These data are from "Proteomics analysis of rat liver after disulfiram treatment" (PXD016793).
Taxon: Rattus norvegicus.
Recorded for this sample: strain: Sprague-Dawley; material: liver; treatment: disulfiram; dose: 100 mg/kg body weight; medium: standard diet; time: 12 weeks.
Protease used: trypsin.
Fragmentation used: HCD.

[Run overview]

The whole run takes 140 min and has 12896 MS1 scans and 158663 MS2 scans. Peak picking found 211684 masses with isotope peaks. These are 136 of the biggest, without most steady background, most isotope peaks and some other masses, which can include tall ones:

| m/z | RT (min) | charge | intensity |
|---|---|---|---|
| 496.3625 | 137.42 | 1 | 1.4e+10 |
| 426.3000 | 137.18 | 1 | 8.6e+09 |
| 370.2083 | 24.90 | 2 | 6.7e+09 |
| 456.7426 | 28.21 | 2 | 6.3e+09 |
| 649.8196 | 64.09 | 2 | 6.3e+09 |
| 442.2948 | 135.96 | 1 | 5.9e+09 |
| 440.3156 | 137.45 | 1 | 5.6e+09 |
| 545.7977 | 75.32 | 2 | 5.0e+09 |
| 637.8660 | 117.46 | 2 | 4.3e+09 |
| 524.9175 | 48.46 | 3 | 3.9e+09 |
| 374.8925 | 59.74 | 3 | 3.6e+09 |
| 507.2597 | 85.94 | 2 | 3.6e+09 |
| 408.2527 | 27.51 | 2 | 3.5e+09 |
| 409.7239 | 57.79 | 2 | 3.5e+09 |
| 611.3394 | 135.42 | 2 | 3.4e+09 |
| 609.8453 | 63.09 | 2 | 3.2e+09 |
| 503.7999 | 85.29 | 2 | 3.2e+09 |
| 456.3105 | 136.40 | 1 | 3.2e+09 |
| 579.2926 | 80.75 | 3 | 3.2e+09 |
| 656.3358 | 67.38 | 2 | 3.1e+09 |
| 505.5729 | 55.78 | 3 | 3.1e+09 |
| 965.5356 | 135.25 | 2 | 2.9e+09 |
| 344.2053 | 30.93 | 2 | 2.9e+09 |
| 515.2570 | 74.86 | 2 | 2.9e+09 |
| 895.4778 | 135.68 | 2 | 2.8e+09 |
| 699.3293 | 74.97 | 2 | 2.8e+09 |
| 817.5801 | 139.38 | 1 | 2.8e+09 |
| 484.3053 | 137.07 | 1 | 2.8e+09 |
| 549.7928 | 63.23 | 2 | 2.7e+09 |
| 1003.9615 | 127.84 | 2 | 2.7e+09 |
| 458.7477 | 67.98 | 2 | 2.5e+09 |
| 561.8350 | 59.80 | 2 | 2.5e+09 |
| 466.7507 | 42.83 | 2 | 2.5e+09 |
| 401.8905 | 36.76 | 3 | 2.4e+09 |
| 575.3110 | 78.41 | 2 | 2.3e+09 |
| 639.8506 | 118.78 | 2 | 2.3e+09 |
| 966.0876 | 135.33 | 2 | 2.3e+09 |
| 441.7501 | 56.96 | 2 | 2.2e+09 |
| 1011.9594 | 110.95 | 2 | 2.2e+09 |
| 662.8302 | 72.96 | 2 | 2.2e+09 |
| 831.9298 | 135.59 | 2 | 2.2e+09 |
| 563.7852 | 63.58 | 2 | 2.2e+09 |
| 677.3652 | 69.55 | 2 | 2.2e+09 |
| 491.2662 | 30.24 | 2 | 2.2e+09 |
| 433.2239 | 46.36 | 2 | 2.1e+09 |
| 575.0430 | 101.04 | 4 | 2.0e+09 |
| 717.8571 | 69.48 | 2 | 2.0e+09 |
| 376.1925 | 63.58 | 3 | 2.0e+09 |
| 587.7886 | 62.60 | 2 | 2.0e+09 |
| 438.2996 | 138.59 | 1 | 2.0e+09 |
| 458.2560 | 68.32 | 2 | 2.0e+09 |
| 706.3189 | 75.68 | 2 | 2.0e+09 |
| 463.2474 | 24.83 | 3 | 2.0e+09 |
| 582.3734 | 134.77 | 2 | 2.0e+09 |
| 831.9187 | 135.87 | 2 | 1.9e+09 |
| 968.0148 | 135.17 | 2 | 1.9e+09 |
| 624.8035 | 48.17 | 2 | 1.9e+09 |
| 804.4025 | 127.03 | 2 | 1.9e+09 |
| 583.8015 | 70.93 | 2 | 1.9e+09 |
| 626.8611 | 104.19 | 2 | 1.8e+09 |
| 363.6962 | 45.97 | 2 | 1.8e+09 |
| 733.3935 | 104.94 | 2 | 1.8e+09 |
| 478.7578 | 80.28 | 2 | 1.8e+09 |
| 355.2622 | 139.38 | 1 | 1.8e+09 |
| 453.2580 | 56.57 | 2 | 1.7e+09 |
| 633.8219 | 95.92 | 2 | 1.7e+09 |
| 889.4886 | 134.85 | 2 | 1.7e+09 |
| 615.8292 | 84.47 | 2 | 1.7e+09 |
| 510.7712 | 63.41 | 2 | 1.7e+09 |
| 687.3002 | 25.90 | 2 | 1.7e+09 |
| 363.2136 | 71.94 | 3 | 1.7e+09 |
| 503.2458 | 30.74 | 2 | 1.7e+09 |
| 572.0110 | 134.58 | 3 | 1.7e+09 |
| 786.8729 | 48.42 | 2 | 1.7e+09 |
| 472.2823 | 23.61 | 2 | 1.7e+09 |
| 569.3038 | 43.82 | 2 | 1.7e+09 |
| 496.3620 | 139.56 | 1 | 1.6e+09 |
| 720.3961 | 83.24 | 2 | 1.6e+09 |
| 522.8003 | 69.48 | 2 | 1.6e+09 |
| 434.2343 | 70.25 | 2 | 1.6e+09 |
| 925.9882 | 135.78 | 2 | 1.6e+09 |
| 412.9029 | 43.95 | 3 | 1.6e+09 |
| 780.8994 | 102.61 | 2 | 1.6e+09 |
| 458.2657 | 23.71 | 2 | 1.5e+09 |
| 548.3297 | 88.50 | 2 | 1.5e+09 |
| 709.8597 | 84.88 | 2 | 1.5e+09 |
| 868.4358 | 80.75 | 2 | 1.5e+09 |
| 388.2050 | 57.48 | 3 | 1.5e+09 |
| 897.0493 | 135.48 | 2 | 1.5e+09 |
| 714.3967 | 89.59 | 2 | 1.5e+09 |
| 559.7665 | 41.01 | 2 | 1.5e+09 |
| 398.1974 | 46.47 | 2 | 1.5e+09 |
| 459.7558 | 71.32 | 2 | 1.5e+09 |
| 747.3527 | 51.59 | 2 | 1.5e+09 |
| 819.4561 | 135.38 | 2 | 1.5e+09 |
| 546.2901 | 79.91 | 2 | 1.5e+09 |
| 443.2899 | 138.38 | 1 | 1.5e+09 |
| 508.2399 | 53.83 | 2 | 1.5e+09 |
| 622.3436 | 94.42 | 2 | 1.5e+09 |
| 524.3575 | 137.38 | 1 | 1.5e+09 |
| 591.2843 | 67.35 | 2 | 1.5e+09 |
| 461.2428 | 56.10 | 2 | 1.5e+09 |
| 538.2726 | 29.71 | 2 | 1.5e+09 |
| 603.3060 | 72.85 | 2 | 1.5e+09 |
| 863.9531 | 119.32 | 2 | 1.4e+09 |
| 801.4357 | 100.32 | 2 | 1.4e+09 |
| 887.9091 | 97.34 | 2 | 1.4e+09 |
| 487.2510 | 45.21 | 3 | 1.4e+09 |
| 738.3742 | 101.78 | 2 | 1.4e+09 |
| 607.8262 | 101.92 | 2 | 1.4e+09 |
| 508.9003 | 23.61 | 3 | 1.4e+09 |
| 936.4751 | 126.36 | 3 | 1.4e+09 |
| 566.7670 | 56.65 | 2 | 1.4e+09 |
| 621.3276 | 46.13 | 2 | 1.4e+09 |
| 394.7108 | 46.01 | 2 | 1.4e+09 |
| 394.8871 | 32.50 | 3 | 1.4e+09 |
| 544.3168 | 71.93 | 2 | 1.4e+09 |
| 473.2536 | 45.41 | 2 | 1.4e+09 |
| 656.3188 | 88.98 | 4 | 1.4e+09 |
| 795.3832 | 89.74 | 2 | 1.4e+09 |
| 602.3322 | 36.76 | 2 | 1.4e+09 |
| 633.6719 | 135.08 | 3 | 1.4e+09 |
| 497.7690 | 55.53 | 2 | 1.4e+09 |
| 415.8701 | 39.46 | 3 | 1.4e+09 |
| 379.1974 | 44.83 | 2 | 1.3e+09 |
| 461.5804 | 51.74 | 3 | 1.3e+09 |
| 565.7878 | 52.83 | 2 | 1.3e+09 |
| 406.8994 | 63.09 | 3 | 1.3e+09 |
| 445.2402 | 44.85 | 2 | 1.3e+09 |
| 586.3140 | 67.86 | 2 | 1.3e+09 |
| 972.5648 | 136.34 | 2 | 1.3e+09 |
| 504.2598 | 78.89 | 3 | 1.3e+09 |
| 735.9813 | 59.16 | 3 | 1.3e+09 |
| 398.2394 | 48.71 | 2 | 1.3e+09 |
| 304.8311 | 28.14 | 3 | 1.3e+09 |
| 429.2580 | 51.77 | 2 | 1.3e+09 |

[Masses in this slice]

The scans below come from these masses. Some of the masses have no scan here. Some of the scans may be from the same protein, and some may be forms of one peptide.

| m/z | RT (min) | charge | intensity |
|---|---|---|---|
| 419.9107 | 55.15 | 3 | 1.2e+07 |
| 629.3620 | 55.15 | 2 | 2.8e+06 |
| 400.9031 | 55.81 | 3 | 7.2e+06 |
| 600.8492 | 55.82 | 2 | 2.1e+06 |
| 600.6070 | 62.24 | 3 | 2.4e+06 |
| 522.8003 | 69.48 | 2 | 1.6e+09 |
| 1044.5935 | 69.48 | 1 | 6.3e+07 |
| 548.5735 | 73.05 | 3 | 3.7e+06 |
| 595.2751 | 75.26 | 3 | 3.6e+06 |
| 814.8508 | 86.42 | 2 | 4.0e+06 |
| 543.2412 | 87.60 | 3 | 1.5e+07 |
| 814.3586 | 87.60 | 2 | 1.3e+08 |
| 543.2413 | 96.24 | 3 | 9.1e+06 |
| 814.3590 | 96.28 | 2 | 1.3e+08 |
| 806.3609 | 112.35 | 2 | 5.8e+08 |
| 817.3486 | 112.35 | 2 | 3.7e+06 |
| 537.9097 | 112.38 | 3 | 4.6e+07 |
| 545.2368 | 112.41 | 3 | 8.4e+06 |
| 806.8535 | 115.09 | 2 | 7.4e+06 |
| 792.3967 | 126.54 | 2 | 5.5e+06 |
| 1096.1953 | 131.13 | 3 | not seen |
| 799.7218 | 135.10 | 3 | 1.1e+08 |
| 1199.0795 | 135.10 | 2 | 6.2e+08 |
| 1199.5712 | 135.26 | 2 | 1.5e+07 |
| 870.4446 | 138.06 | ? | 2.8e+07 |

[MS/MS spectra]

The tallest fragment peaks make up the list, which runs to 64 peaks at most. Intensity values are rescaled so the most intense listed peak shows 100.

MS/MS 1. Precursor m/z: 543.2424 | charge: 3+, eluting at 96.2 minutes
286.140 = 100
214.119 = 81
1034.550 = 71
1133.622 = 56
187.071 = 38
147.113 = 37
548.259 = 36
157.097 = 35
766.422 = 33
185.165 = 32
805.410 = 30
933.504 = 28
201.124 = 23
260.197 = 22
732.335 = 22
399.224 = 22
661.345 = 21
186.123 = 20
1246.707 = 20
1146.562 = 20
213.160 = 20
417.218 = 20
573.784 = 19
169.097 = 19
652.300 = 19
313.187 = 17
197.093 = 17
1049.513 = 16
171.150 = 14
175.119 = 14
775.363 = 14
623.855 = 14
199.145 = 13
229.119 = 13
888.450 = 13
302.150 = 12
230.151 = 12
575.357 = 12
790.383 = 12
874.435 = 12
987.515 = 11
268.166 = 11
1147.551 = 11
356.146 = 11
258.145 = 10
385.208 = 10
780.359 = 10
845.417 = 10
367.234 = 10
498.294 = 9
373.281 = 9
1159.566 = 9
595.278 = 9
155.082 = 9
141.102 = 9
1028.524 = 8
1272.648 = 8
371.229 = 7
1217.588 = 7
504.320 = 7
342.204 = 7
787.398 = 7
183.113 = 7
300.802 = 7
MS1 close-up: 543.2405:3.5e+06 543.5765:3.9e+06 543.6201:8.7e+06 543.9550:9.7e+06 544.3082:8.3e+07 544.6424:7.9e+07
Call: M(+15.99)SPEEFTEIMNQR
Chance of being right: 90%
Other possibilities: none in contention
Protein: Hydroxymethylglutaryl-CoA synthase, mitochondrial (Hmgcs2, P22791)
Fragment matches: 175.119 y1 +R; 417.218 y3 +NQ; 548.259 y4 +M; 661.345 y5 +I; 790.383 y6 +E; 732.335 y12-17^2

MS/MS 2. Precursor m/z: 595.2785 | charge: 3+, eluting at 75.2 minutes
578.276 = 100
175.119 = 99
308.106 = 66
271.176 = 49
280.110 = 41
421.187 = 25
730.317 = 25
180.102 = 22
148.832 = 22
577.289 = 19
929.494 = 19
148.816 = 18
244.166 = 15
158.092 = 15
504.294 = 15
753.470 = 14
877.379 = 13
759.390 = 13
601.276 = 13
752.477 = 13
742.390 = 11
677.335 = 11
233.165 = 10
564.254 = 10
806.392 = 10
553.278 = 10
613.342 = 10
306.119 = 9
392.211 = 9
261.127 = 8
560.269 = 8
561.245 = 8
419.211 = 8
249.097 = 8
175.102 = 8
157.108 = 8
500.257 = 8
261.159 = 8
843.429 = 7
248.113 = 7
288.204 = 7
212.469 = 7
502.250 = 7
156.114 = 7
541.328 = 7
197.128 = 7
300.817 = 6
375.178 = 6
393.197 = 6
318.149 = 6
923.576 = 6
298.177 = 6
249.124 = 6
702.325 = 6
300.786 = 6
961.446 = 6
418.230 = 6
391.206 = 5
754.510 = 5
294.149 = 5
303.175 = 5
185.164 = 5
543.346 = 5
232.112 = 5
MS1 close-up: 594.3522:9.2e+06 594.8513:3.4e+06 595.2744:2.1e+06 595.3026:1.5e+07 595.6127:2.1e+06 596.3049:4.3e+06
Call: RMSPEEFTEIM(+15.99)NQR
Chance of being right: 90%
Other possibilities: none in contention
Protein: Hydroxymethylglutaryl-CoA synthase, mitochondrial (Hmgcs2, P22791)
Fragment matches: 175.119 y1 +R; 303.175 y2 +Q; 564.254 y4 +M(+15.99)N; 677.335 y5 +I; 806.392 y6 +E; 375.178 b3 +RMS; 601.276 b5 +PE; 730.317 b6 +E; 877.379 b7 +F; 157.108 y1-18; 158.092 y1-17; 500.257 y4-64; 613.342 y5-64; 843.429 y7-64; 702.325 a6

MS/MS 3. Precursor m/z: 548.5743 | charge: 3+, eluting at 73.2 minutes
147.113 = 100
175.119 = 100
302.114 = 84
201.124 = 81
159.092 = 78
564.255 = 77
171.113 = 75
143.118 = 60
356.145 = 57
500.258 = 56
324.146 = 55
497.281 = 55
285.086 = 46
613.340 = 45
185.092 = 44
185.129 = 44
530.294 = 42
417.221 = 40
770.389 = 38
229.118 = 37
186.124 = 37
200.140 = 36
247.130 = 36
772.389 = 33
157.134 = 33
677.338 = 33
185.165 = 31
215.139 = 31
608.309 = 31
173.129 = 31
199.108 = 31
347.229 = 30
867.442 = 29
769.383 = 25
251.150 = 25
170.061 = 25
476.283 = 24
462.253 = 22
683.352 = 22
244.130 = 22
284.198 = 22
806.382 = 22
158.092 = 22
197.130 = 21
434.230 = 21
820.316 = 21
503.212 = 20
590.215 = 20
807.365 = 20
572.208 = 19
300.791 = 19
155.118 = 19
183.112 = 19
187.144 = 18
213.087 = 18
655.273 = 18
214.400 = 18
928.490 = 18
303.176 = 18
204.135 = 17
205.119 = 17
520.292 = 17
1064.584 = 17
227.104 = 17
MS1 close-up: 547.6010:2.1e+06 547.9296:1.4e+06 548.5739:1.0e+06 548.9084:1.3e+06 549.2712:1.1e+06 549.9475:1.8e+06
Relative to scan 1, this peptide measures about 16.00 Da heavier. Recurring here: that scan's y1 and y3. Shifted by that mass: that scan's y4 to 564.255, y5 to 677.338, y6 to 806.382.
Call: M(+15.99)SPEEFTEIM(+15.99)NQR
Chance of being right: 99%
Other possibilities: none in contention
Protein: Hydroxymethylglutaryl-CoA synthase, mitochondrial (Hmgcs2, P22791)
Fragment matches: 175.119 y1 +R; 303.176 y2 +Q; 417.221 y3 +N; 564.255 y4 +M(+15.99); 677.338 y5 +I; 806.382 y6 +E; 590.215 b5; 158.092 y1-17; 500.258 y4-64; 613.340 y5-64; 572.208 b5-18; 820.316 b7-18

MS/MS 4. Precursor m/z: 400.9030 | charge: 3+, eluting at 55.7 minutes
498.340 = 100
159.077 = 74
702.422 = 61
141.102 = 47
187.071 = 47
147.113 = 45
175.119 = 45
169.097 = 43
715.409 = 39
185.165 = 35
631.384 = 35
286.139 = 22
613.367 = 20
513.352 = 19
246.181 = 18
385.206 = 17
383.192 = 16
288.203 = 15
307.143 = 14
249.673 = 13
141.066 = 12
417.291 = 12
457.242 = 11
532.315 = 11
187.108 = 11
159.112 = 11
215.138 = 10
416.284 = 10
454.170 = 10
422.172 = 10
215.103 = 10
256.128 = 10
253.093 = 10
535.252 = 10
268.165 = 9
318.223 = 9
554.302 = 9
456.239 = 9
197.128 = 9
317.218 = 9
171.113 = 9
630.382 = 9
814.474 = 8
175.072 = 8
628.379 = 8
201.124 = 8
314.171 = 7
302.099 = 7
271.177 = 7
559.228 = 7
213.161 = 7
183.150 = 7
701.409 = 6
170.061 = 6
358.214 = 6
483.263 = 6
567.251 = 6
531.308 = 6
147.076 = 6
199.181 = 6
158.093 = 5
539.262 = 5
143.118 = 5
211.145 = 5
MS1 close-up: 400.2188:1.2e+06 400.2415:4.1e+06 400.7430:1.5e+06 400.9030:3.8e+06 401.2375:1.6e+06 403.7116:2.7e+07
Call: LVSSVSDLPKR
Chance of being right: 99%
Other possibilities: none in contention
Protein: Hydroxymethylglutaryl-CoA synthase, mitochondrial (Hmgcs2, P22791)
Fragment matches: 175.119 y1 +R; 513.352 y4 +LPK; 628.379 y5 +D; 715.409 y6 +S; 358.214 y6^2; 814.474 y7 +V; 213.161 b2 +LV; 158.093 y1-17; 185.165 a2

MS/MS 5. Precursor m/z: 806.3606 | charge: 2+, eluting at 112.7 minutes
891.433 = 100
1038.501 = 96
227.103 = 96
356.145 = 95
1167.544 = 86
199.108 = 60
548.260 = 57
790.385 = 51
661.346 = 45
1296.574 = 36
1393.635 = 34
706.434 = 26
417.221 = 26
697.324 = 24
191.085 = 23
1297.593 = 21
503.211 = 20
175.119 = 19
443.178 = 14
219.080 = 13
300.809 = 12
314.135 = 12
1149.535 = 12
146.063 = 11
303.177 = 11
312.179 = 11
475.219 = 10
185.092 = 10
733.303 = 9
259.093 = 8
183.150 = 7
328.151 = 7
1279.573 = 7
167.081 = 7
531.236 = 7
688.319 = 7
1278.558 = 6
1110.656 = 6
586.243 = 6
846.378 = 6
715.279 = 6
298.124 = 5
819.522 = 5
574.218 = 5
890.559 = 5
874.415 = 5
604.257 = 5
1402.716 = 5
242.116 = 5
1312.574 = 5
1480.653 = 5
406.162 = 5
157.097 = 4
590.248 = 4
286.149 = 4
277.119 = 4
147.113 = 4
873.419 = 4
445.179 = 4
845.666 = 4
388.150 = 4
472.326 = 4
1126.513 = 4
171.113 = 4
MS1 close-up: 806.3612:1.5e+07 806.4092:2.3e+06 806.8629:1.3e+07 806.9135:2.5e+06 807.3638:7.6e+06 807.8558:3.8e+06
Relative to scan 1, this peptide measures about 16.00 Da lighter. Recurring here: scan 1's y1, y3, y4, y5 and y6.
Call: MSPEEFTEIMNQR
Chance of being right: 99%
Other possibilities: none in contention
Protein: Hydroxymethylglutaryl-CoA synthase, mitochondrial (Hmgcs2, P22791)
Fragment matches: 175.119 y1 +R; 303.177 y2 +Q; 417.221 y3 +N; 548.260 y4 +M; 661.346 y5 +I; 790.385 y6 +E; 891.433 y7 +T; 1038.501 y8 +F; 1167.544 y9 +E; 1296.574 y10 +E; 1393.635 y11 +P; 697.324 y11^2; 219.080 b2 +MS; 445.179 b4 +PE; 574.218 b5 +E; 286.149 y2-17; 531.236 y4-17; 873.419 y7-18; 874.415 y7-17; 1149.535 y9-18; 1279.573 y10-17; 688.319 y11-18^2; 298.124 b3-18; 191.085 a2; 157.097 SP-28 internal; 167.081 SP-18 internal; 185.092 SP internal; 199.108 PE-28 internal; 227.103 PE internal; 259.093 EE internal; 277.119 EF internal; 314.135 SPE internal; 356.145 PEE internal; 388.150 EEF-18 internal; 406.162 EEF internal; 443.178 SPEE internal; 475.219 TEIM internal; 503.211 PEEF internal; 604.257 PEEFT internal; 733.303 PEEFTE internal

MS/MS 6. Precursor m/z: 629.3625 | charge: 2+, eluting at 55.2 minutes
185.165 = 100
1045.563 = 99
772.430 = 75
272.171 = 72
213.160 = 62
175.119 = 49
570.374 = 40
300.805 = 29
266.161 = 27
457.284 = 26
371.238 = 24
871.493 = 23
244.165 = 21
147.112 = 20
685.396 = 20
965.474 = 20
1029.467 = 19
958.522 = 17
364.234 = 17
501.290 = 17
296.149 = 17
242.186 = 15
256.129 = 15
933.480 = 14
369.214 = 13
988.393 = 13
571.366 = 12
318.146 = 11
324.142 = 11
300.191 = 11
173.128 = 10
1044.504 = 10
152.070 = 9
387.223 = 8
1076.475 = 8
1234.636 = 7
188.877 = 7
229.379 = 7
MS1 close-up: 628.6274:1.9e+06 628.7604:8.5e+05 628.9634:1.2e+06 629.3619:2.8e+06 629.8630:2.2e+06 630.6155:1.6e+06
Relative to scan 4, this peptide measures about 57.02 Da heavier. Shared peaks include scan 4's b2 and y1. Shifted by that mass: that scan's y4 to 570.374, y5 to 685.396, y6 to 772.430, y7 to 871.493.
Call: LVSSVSDLPK(+57.02)R
Chance of being right: 75%
Other possibilities: none in contention
Protein: Hydroxymethylglutaryl-CoA synthase, mitochondrial (Hmgcs2, P22791), if the peptide is right
Fragment matches: 175.119 y1 +R; 457.284 y3 +PK(+57.02); 570.374 y4 +L; 685.396 y5 +D; 772.430 y6 +S; 871.493 y7 +V; 958.522 y8 +S; 1045.563 y9 +S; 213.160 b2 +LV; 300.191 b3 +S; 387.223 b4 +S; 369.214 b4-18; 185.165 a2

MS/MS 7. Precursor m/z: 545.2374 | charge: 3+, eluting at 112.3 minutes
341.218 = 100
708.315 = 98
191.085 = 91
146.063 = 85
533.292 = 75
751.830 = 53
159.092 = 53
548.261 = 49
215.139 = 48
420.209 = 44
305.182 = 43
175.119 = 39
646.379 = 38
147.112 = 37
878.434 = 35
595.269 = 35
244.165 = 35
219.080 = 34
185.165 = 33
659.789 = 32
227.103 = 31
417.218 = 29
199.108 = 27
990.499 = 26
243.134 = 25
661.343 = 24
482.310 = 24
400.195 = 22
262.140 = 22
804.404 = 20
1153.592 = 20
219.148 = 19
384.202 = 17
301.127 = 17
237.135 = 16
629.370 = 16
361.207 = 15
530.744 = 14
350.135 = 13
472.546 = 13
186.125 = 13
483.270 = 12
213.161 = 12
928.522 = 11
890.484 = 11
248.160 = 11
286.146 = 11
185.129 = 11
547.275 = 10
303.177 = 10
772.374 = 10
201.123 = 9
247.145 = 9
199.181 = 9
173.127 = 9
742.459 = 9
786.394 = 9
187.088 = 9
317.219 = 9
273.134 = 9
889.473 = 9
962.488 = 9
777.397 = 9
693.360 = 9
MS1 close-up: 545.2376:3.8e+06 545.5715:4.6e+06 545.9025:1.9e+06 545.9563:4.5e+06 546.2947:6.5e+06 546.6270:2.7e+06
Against scan 5, this peptide measures about 21.98 Da heavier. The peaks in common include scan 5's b2, y1, y2, y3, y4 and y5. Shifted by that mass, divided by the ion's charge: scan 5's y11^2 to 708.315.
Call: MSPEEFTEIMNQR with a sodium ion in place of a proton (+21.982 Da) (unlocalised)
Chance of being right: 90%
Other possibilities: none in contention
Protein: Hydroxymethylglutaryl-CoA synthase, mitochondrial (Hmgcs2, P22791)
Fragment matches: 175.119 y1 +R; 303.177 y2 +Q; 417.218 y3 +N; 548.261 y4 +M; 661.343 y5 +I; 530.744 y8^2 +FTE(+21.98); 595.269 y9^2 +E; 659.789 y10^2 +E; 708.315 y11^2 +P; 472.546 y11^3; 751.830 y12^2 +S; 219.080 b2 +MS; 400.195 y3-17; 191.085 a2

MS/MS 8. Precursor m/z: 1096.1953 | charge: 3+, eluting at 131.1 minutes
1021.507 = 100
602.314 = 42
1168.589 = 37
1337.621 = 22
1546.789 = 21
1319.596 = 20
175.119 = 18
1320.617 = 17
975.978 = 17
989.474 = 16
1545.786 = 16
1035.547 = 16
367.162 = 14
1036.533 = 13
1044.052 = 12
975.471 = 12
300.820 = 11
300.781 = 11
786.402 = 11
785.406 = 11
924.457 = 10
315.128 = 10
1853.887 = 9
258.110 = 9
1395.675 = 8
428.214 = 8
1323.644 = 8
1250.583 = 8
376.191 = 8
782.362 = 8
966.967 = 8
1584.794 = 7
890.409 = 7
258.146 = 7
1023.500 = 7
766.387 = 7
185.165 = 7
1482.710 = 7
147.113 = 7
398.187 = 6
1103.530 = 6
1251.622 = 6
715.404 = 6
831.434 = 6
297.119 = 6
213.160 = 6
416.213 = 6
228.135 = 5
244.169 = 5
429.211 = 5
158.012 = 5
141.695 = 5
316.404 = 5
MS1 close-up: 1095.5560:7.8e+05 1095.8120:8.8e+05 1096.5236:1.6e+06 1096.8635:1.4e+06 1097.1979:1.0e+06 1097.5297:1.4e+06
Call: (+57.02)-EQFYHKVNFSPPGDTSNLFPGTWYLER
Chance of being right: 25%
Other possibilities: E(+57.02)QFYHKVNFSPPGDTSNLFPGTWYLER (5%)
Protein: Hydroxymethylglutaryl-CoA synthase, mitochondrial (Hmgcs2, P22791), if the peptide is right
Fragment matches under the best match: 175.119 y1 +R; 766.387 y5; 924.457 y7 +GT; 1021.507 y8 +P; 1168.589 y9 +F; 1482.710 y12 +SNL; 975.471 y17^2; 315.128 b2 +(+57.02)-EQ; 890.409 b6; 989.474 b7 +V; 1103.530 b8 +N; 1250.583 b9 +F; 1337.621 b10 +S; 966.967 y17-17^2; 297.119 b2-18; 1319.596 b10-18; 1320.617 b10-17; 228.135 NL internal; 367.162 PPGD internal; 416.213 TSNL internal; 429.211 FSPP internal; 975.978 y17^2 iso1

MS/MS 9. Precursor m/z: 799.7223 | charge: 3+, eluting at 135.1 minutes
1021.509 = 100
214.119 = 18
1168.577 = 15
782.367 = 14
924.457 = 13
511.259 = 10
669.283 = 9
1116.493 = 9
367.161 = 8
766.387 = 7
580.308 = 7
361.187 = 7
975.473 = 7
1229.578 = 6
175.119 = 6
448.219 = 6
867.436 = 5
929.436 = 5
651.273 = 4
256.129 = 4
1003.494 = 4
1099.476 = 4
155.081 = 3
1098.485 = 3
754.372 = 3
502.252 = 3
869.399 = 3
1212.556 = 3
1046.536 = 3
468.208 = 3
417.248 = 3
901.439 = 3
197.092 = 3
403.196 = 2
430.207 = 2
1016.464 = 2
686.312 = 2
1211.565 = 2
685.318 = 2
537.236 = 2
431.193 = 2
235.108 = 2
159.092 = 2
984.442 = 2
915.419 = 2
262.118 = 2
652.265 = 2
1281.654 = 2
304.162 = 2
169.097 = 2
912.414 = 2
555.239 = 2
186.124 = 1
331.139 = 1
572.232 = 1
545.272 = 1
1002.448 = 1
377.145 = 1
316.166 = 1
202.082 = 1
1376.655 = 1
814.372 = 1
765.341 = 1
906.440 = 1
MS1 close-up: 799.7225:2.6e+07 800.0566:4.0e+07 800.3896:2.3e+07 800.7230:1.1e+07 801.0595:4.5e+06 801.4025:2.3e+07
Call: VNFSPPGDTSNLFPGTWYLER
Chance of being right: 99%
Other possibilities: none in contention
Protein: Hydroxymethylglutaryl-CoA synthase, mitochondrial (Hmgcs2, P22791)
Fragment matches: 175.119 y1 +R; 304.162 y2 +E; 417.248 y3 +L; 580.308 y4 +Y; 766.387 y5 +W; 867.436 y6 +T; 924.457 y7 +G; 1021.509 y8 +P; 511.259 y8^2; 1168.577 y9 +F; 1281.654 y10 +L; 975.473 y17^2; 214.119 b2 +VN; 361.187 b3 +F; 448.219 b4 +S; 545.272 b5 +P; 814.372 b8 +PGD; 915.419 b9 +T; 1002.448 b10 +S; 1116.493 b11 +N; 1229.578 b12 +L; 1376.655 b13 +F; 906.440 y7-18; 1003.494 y8-18; 502.252 y8-18^2; 197.092 b2-17; 430.207 b4-18; 431.193 b4-17; 984.442 b10-18; 1098.485 b11-18; 1099.476 b11-17; 1211.565 b12-18; 1212.556 b12-17; 186.124 a2; 155.081 PG internal; 202.082 SN internal; 235.108 FS internal; 256.129 PGT internal; 262.118 NF internal; 367.161 PPGD internal; 403.196 FPGT internal; 468.208 PPGDT internal; 555.239 PPGDTS internal; 572.232 PGDTSN internal; 159.092 imm W

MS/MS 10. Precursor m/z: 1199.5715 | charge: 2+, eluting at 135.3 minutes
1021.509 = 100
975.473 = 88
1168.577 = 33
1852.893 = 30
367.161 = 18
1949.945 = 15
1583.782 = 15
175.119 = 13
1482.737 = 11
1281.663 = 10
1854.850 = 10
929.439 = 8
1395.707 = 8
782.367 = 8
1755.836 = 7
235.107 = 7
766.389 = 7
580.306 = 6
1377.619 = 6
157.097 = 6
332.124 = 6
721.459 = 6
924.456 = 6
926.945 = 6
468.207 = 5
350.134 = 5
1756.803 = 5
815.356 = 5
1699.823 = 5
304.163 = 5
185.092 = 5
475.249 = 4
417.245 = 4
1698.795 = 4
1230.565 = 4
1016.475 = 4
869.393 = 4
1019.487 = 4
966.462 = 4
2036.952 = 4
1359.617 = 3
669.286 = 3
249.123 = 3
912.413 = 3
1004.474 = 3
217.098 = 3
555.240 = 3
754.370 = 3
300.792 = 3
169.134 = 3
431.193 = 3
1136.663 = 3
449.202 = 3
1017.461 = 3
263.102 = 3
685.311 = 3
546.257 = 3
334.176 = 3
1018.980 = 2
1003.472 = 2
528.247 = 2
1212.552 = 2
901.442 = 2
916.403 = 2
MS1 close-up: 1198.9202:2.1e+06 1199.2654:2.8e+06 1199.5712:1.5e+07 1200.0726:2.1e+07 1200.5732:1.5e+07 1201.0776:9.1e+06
Compared with scan 9, this peptide measures about 0.98 Da heavier. Recurring here: scan 9's y3, y4, y5, y7, y8, y9, y10 and y17^2. Moved by the same mass: scan 9's b4 to 449.202, b5 to 546.257, b8 to 815.356, b9 to 916.403, b12 to 1230.565.
Call: VN(+0.98)FSPPGDTSNLFPGTWYLER
Chance of being right: 95%
Other possibilities: none in contention
Protein: Hydroxymethylglutaryl-CoA synthase, mitochondrial (Hmgcs2, P22791)
Fragment matches: 175.119 y1 +R; 304.163 y2 +E; 417.245 y3 +L; 580.306 y4 +Y; 766.389 y5 +W; 924.456 y7 +GT; 1021.509 y8 +P; 1168.577 y9 +F; 1281.663 y10 +L; 1395.707 y11 +N; 1482.737 y12 +S; 1583.782 y13 +T; 1698.795 y14 +D; 1755.836 y15 +G; 1852.893 y16 +P; 926.945 y16^2; 1949.945 y17 +P; 975.473 y17^2; 2036.952 y18 +S; 1018.980 y18^2; 449.202 b4; 546.257 b5 +P; 815.356 b8 +PGD; 916.403 b9 +T; 1230.565 b12 +SNL; 1377.619 b13 +F; 1004.474 y8-17; 966.462 y17-18^2; 431.193 b4-18; 528.247 b5-18; 1212.552 b12-18; 1359.617 b13-18; 334.176 a3; 157.097 SP-28 internal; 185.092 SP internal; 217.098 FS-18 internal; 235.107 FS internal; 263.102 N(+0.98)F internal; 332.124 N(+0.98)FS-18 internal; 350.134 N(+0.98)FS internal; 367.161 PPGD internal; 468.207 PPGDT internal; 555.240 PPGDTS internal; 1019.487 y18^2 iso1

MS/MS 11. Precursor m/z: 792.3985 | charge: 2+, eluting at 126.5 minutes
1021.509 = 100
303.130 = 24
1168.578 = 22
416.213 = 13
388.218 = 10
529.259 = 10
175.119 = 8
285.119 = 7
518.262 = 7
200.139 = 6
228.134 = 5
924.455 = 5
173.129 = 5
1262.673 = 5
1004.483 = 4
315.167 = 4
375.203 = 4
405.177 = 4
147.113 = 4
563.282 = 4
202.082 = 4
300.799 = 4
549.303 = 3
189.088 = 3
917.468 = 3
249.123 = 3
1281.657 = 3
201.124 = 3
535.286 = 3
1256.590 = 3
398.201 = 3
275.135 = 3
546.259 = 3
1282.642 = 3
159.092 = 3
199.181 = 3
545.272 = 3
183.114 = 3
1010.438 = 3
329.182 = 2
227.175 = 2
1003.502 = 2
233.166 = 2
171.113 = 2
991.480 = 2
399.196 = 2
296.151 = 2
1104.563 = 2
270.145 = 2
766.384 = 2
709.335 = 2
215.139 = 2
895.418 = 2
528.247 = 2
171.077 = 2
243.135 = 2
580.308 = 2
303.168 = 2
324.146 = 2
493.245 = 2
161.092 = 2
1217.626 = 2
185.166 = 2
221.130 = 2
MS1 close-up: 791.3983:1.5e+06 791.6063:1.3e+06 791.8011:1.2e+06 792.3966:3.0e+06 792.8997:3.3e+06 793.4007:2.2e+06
Relative to scan 9, the neutral mass is about 813.36 Da lighter. Recurring here: scan 9's y1, y4, y5, y7, y8, y9 and y10. Shifted by that mass: that scan's b10 to 189.088 (b2 here), b11 to 303.130 (b3 here), b12 to 416.213 (b4 here), b13 to 563.282 (b5 here).
Call: TSNLFPGTWYLER
Chance of being right: 99%
Other possibilities: none in contention
Protein: Hydroxymethylglutaryl-CoA synthase, mitochondrial (Hmgcs2, P22791)
Fragment matches: 175.119 y1 +R; 580.308 y4 +YLE; 766.384 y5 +W; 924.455 y7 +GT; 1021.509 y8 +P; 1168.578 y9 +F; 1281.657 y10 +L; 189.088 b2 +TS; 303.130 b3 +N; 416.213 b4 +L; 563.282 b5 +F; 1004.483 b9; 1003.502 y8-18; 171.077 b2-18; 285.119 b3-18; 398.201 b4-18; 545.272 b5-18; 546.259 b5-17; 161.092 a2; 275.135 a3; 388.218 a4; 535.286 a5; 200.139 NL-28 internal; 202.082 SN internal; 215.139 LE-28 internal; 228.134 NL internal; 243.135 LE internal; 315.167 SNL internal; 375.203 NLF internal; 159.092 imm W

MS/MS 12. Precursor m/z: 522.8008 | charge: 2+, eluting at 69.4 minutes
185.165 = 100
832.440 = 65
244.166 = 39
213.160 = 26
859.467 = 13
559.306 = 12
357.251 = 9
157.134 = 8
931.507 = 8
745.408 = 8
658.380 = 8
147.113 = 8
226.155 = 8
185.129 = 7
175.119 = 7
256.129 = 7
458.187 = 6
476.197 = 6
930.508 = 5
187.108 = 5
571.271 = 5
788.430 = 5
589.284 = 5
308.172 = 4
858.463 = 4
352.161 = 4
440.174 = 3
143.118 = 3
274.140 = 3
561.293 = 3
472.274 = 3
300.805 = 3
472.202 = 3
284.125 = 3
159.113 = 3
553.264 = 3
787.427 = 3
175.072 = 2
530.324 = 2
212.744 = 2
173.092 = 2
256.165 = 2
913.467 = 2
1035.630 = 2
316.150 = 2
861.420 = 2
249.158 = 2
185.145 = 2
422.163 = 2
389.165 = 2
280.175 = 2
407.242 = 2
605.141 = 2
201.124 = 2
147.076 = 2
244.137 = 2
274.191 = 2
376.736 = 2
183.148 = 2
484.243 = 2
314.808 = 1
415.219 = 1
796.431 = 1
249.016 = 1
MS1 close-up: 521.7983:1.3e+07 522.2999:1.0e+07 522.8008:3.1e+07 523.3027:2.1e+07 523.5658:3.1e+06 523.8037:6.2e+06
Against scan 4, this peptide measures about 156.10 Da lighter. Recurring here: that scan's b2. Shifted by that mass: scan 4's y4 to 357.251 (y3 here), y5 to 472.274 (y4 here), y6 to 559.306 (y5 here), y7 to 658.380 (y6 here).
Call: LVSSVSDLPK
Chance of being right: 99%
Other possibilities: none in contention
Protein: Hydroxymethylglutaryl-CoA synthase, mitochondrial (Hmgcs2, P22791)
Fragment matches: 147.113 y1 +K; 244.166 y2 +P; 357.251 y3 +L; 472.274 y4 +D; 559.306 y5 +S; 658.380 y6 +V; 745.408 y7 +S; 832.440 y8 +S; 931.507 y9 +V; 213.160 b2 +LV; 226.155 y2-18; 185.165 a2; 147.076 SS-28 internal; 159.113 VS-28 internal; 175.072 SS internal; 187.108 VS internal; 256.129 VSS-18 internal; 274.140 VSS internal; 316.150 SDL internal; 389.165 SVSD internal; 415.219 VSDL internal

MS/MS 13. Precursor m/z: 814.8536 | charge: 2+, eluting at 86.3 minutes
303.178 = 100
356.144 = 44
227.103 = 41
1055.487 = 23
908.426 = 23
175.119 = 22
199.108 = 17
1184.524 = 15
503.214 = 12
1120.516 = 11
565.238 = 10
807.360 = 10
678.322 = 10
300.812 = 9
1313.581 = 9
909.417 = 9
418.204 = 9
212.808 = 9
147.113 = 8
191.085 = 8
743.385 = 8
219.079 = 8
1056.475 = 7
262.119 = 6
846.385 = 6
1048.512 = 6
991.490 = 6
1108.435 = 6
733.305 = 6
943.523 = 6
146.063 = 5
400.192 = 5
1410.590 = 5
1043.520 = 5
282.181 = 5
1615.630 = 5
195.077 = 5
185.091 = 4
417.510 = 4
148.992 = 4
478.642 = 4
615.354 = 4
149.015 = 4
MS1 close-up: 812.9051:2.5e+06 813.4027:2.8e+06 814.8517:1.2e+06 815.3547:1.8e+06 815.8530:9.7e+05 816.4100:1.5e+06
Compared with scan 5, the neutral mass is about 16.99 Da heavier. Shared peaks include that scan's b2, y1 and y2. Moved by the same mass: that scan's y4 to 565.238, y5 to 678.322, y6 to 807.360, y8 to 1055.487, y9 to 1184.524.
Call: MSPEEFTEIM(+15.99)N(+0.98)QR
Chance of being right: 98%
Other possibilities: none in contention
Protein: Hydroxymethylglutaryl-CoA synthase, mitochondrial (Hmgcs2, P22791)
Fragment matches: 175.119 y1 +R; 303.178 y2 +Q; 418.204 y3 +N(+0.98); 565.238 y4 +M(+15.99); 678.322 y5 +I; 807.360 y6 +E; 1055.487 y8 +FT; 1184.524 y9 +E; 1313.581 y10 +E; 219.079 b2 +MS; 400.192 y3-18; 991.490 y8-64; 191.085 a2; 185.091 SP internal; 199.108 PE-28 internal; 227.103 PE internal; 356.144 PEE internal; 503.214 PEEF internal; 733.305 PEEFTE internal

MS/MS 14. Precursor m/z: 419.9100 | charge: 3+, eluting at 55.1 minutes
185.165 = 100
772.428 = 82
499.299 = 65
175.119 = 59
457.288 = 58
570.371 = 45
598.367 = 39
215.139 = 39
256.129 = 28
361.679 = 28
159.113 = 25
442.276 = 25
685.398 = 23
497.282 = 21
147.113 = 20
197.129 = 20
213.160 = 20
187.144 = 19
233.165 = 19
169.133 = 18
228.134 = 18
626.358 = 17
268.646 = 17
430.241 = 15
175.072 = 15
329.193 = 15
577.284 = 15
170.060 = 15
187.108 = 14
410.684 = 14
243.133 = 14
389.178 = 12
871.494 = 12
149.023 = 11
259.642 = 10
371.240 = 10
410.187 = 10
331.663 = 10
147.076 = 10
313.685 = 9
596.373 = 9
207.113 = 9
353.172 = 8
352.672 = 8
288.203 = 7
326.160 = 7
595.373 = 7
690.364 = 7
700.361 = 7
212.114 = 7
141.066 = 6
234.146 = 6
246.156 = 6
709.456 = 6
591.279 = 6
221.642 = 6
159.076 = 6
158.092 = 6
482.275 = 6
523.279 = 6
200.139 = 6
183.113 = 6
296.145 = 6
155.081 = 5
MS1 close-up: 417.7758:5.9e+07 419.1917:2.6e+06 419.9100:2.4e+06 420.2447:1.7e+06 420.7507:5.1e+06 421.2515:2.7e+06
Against scan 4, this peptide measures about 57.02 Da heavier. Shared peaks include scan 4's b2 and y1. Shifted by that mass: that scan's y4 to 570.371, y5 to 685.398, y6 to 772.428, y7 to 871.494.
Call: LVSSVSDLPK(+57.02)R
Chance of being right: 75%
Other possibilities: none in contention
Protein: Hydroxymethylglutaryl-CoA synthase, mitochondrial (Hmgcs2, P22791), if the peptide is right
Fragment matches: 175.119 y1 +R; 457.288 y3 +PK(+57.02); 570.371 y4 +L; 685.398 y5 +D; 772.428 y6 +S; 871.494 y7 +V; 523.279 y9^2 +SS; 213.160 b2 +LV; 158.092 y1-17; 185.165 a2

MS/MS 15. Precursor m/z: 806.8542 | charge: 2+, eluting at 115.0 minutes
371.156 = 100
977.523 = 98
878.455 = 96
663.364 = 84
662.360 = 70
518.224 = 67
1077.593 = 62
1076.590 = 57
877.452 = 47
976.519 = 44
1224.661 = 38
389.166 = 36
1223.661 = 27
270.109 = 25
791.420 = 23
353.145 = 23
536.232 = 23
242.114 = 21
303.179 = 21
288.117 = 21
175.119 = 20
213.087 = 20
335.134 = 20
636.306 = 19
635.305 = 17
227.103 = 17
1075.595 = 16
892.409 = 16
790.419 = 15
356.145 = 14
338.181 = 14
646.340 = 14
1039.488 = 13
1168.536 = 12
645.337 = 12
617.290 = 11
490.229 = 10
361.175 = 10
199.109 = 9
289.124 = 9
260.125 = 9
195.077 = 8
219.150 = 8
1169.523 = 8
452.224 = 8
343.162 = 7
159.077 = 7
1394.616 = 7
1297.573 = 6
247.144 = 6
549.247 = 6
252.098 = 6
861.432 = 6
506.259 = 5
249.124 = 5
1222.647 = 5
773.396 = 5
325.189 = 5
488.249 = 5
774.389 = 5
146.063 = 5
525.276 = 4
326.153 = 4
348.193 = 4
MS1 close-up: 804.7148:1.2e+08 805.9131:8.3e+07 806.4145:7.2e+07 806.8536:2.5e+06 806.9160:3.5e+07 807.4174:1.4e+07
Compared with scan 5, the neutral mass is about 0.99 Da heavier. Recurring here: that scan's y1 and y2. Moved by the same mass: scan 5's y4 to 549.247, y7 to 892.409, y8 to 1039.488, y9 to 1168.536, y10 to 1297.573.
Call: MSPEEFTEIMN(+0.98)QR
Chance of being right: 85%
Other possibilities: none in contention
Protein: Hydroxymethylglutaryl-CoA synthase, mitochondrial (Hmgcs2, P22791)
Fragment matches: 175.119 y1 +R; 303.179 y2 +Q; 549.247 y4 +MN(+0.98); 892.409 y7 +TEI; 1039.488 y8 +F; 1168.536 y9 +E; 1297.573 y10 +E; 1394.616 y11 +P

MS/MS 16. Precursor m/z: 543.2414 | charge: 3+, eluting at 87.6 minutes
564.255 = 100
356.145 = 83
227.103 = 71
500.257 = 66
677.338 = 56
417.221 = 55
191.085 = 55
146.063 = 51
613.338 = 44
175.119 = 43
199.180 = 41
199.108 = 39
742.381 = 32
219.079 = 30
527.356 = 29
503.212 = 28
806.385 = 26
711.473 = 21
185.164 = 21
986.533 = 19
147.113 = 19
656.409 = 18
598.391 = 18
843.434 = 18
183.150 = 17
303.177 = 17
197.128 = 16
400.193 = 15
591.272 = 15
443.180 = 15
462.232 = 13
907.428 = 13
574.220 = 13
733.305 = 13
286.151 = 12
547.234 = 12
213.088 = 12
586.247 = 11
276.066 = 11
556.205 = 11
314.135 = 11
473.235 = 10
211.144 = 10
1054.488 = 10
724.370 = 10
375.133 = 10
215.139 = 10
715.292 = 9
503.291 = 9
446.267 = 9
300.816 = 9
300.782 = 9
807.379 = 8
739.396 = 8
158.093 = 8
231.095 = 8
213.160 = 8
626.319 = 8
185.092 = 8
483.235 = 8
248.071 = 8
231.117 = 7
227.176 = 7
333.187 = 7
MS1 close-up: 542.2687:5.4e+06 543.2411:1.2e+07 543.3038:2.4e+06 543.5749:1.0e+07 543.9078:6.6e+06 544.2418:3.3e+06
Against scan 3, the neutral mass is about 16.00 Da lighter. Recurring here: that scan's y1, y2, y3, y4, y5 and y6. Shifted by that mass: scan 3's b5 to 574.220.
Call: MSPEEFTEIM(+15.99)NQR
Chance of being right: 99%
Other possibilities: none in contention
Protein: Hydroxymethylglutaryl-CoA synthase, mitochondrial (Hmgcs2, P22791)
Fragment matches: 175.119 y1 +R; 303.177 y2 +Q; 417.221 y3 +N; 564.255 y4 +M(+15.99); 677.338 y5 +I; 806.385 y6 +E; 907.428 y7 +T; 1054.488 y8 +F; 219.079 b2 +MS; 574.220 b5 +PEE; 158.093 y1-17; 286.151 y2-17; 400.193 y3-17; 500.257 y4-64; 547.234 y4-17; 613.338 y5-64; 742.381 y6-64; 843.434 y7-64; 556.205 b5-18; 191.085 a2; 314.135 SPE internal; 356.145 PEE internal; 443.180 SPEE internal; 503.212 PEEF internal; 733.305 PEEFTE internal

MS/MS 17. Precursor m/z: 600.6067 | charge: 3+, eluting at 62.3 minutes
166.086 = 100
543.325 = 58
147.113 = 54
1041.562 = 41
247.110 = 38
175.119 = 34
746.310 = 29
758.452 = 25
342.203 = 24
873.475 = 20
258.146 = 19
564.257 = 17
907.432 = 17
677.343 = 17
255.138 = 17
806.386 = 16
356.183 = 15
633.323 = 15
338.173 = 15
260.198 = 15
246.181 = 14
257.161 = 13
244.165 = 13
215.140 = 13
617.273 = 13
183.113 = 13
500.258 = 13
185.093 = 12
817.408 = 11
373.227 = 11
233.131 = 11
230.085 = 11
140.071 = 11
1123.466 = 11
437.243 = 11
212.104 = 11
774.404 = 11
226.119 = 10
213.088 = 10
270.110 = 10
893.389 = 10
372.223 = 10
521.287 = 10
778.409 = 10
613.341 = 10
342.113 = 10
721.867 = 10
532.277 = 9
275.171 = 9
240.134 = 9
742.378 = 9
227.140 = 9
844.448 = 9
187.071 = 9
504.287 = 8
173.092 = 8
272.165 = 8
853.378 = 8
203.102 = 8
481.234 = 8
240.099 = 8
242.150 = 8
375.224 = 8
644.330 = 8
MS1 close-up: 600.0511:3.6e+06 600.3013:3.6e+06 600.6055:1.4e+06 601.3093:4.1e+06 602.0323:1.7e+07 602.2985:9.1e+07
Against scan 2, the neutral mass is about 15.98 Da heavier. The peaks in common include scan 2's y1, y4, y5 and y6. Shifted by that mass: that scan's b5 to 617.273, b6 to 746.310.
Call: RM(+15.99)SPEEFTEIM(+15.99)NQR
Chance of being right: 99%
Other possibilities: none in contention
Protein: Hydroxymethylglutaryl-CoA synthase, mitochondrial (Hmgcs2, P22791)
Fragment matches: 175.119 y1 +R; 564.257 y4 +M(+15.99)NQ; 677.343 y5 +I; 806.386 y6 +E; 907.432 y7 +T; 617.273 b5; 746.310 b6 +E; 893.389 b7 +F; 1123.466 b9 +TE; 500.258 y4-64; 613.341 y5-64

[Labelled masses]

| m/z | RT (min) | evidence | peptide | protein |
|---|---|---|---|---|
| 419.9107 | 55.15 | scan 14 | LVSSVSDLPK(+57.02)R (uncertain) | Hmgcs2, if the peptide is right |
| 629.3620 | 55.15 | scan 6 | LVSSVSDLPK(+57.02)R (uncertain) | Hmgcs2, if the peptide is right |
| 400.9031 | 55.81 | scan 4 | LVSSVSDLPKR | Hmgcs2 |
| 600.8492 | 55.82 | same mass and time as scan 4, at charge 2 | LVSSVSDLPKR | Hmgcs2 |
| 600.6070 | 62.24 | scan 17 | RM(+15.99)SPEEFTEIM(+15.99)NQR | Hmgcs2 |
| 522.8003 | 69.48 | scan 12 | LVSSVSDLPK | Hmgcs2 |
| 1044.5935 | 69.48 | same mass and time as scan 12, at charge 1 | LVSSVSDLPK | Hmgcs2 |
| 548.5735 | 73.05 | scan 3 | M(+15.99)SPEEFTEIM(+15.99)NQR | Hmgcs2 |
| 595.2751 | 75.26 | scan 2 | RMSPEEFTEIM(+15.99)NQR | Hmgcs2 |
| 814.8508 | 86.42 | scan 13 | MSPEEFTEIM(+15.99)N(+0.98)QR | Hmgcs2 |
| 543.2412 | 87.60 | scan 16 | MSPEEFTEIM(+15.99)NQR | Hmgcs2 |
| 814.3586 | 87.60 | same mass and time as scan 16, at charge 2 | MSPEEFTEIM(+15.99)NQR | Hmgcs2 |
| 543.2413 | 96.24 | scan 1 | M(+15.99)SPEEFTEIMNQR | Hmgcs2 |
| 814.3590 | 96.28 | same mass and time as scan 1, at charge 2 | M(+15.99)SPEEFTEIMNQR | Hmgcs2 |
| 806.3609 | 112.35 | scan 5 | MSPEEFTEIMNQR | Hmgcs2 |
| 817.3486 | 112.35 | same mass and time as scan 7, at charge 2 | MSPEEFTEIMNQR and a sodium ion in place of a proton (+21.982 Da), position not fixed by the fragments | Hmgcs2 |
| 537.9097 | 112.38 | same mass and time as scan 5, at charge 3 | MSPEEFTEIMNQR | Hmgcs2 |
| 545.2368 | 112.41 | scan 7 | MSPEEFTEIMNQR with a sodium ion in place of a proton (+21.982 Da) (unlocalised) | Hmgcs2 |
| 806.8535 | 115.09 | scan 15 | MSPEEFTEIMN(+0.98)QR | Hmgcs2 |
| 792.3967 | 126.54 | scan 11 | TSNLFPGTWYLER | Hmgcs2 |
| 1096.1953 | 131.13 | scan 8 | (+57.02)-EQFYHKVNFSPPGDTSNLFPGTWYLER (only a guess) | Hmgcs2, if the peptide is right |
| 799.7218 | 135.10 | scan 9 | VNFSPPGDTSNLFPGTWYLER | Hmgcs2 |
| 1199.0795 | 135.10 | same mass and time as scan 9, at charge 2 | VNFSPPGDTSNLFPGTWYLER | Hmgcs2 |
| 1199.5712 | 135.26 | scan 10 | VN(+0.98)FSPPGDTSNLFPGTWYLER | Hmgcs2 |
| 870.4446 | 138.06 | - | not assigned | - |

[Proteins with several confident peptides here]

- Scans 1, 2, 3, 4, 5, 7, 9, 10, 11, 12, 13, 15, 16 and 17: 6 peptides of Hydroxymethylglutaryl-CoA synthase, mitochondrial (Hmgcs2, P22791). These scans cover residues 438-448, 454-467 and 474-494 of its 508 residues. Scans 6, 8 and 14 may belong here too.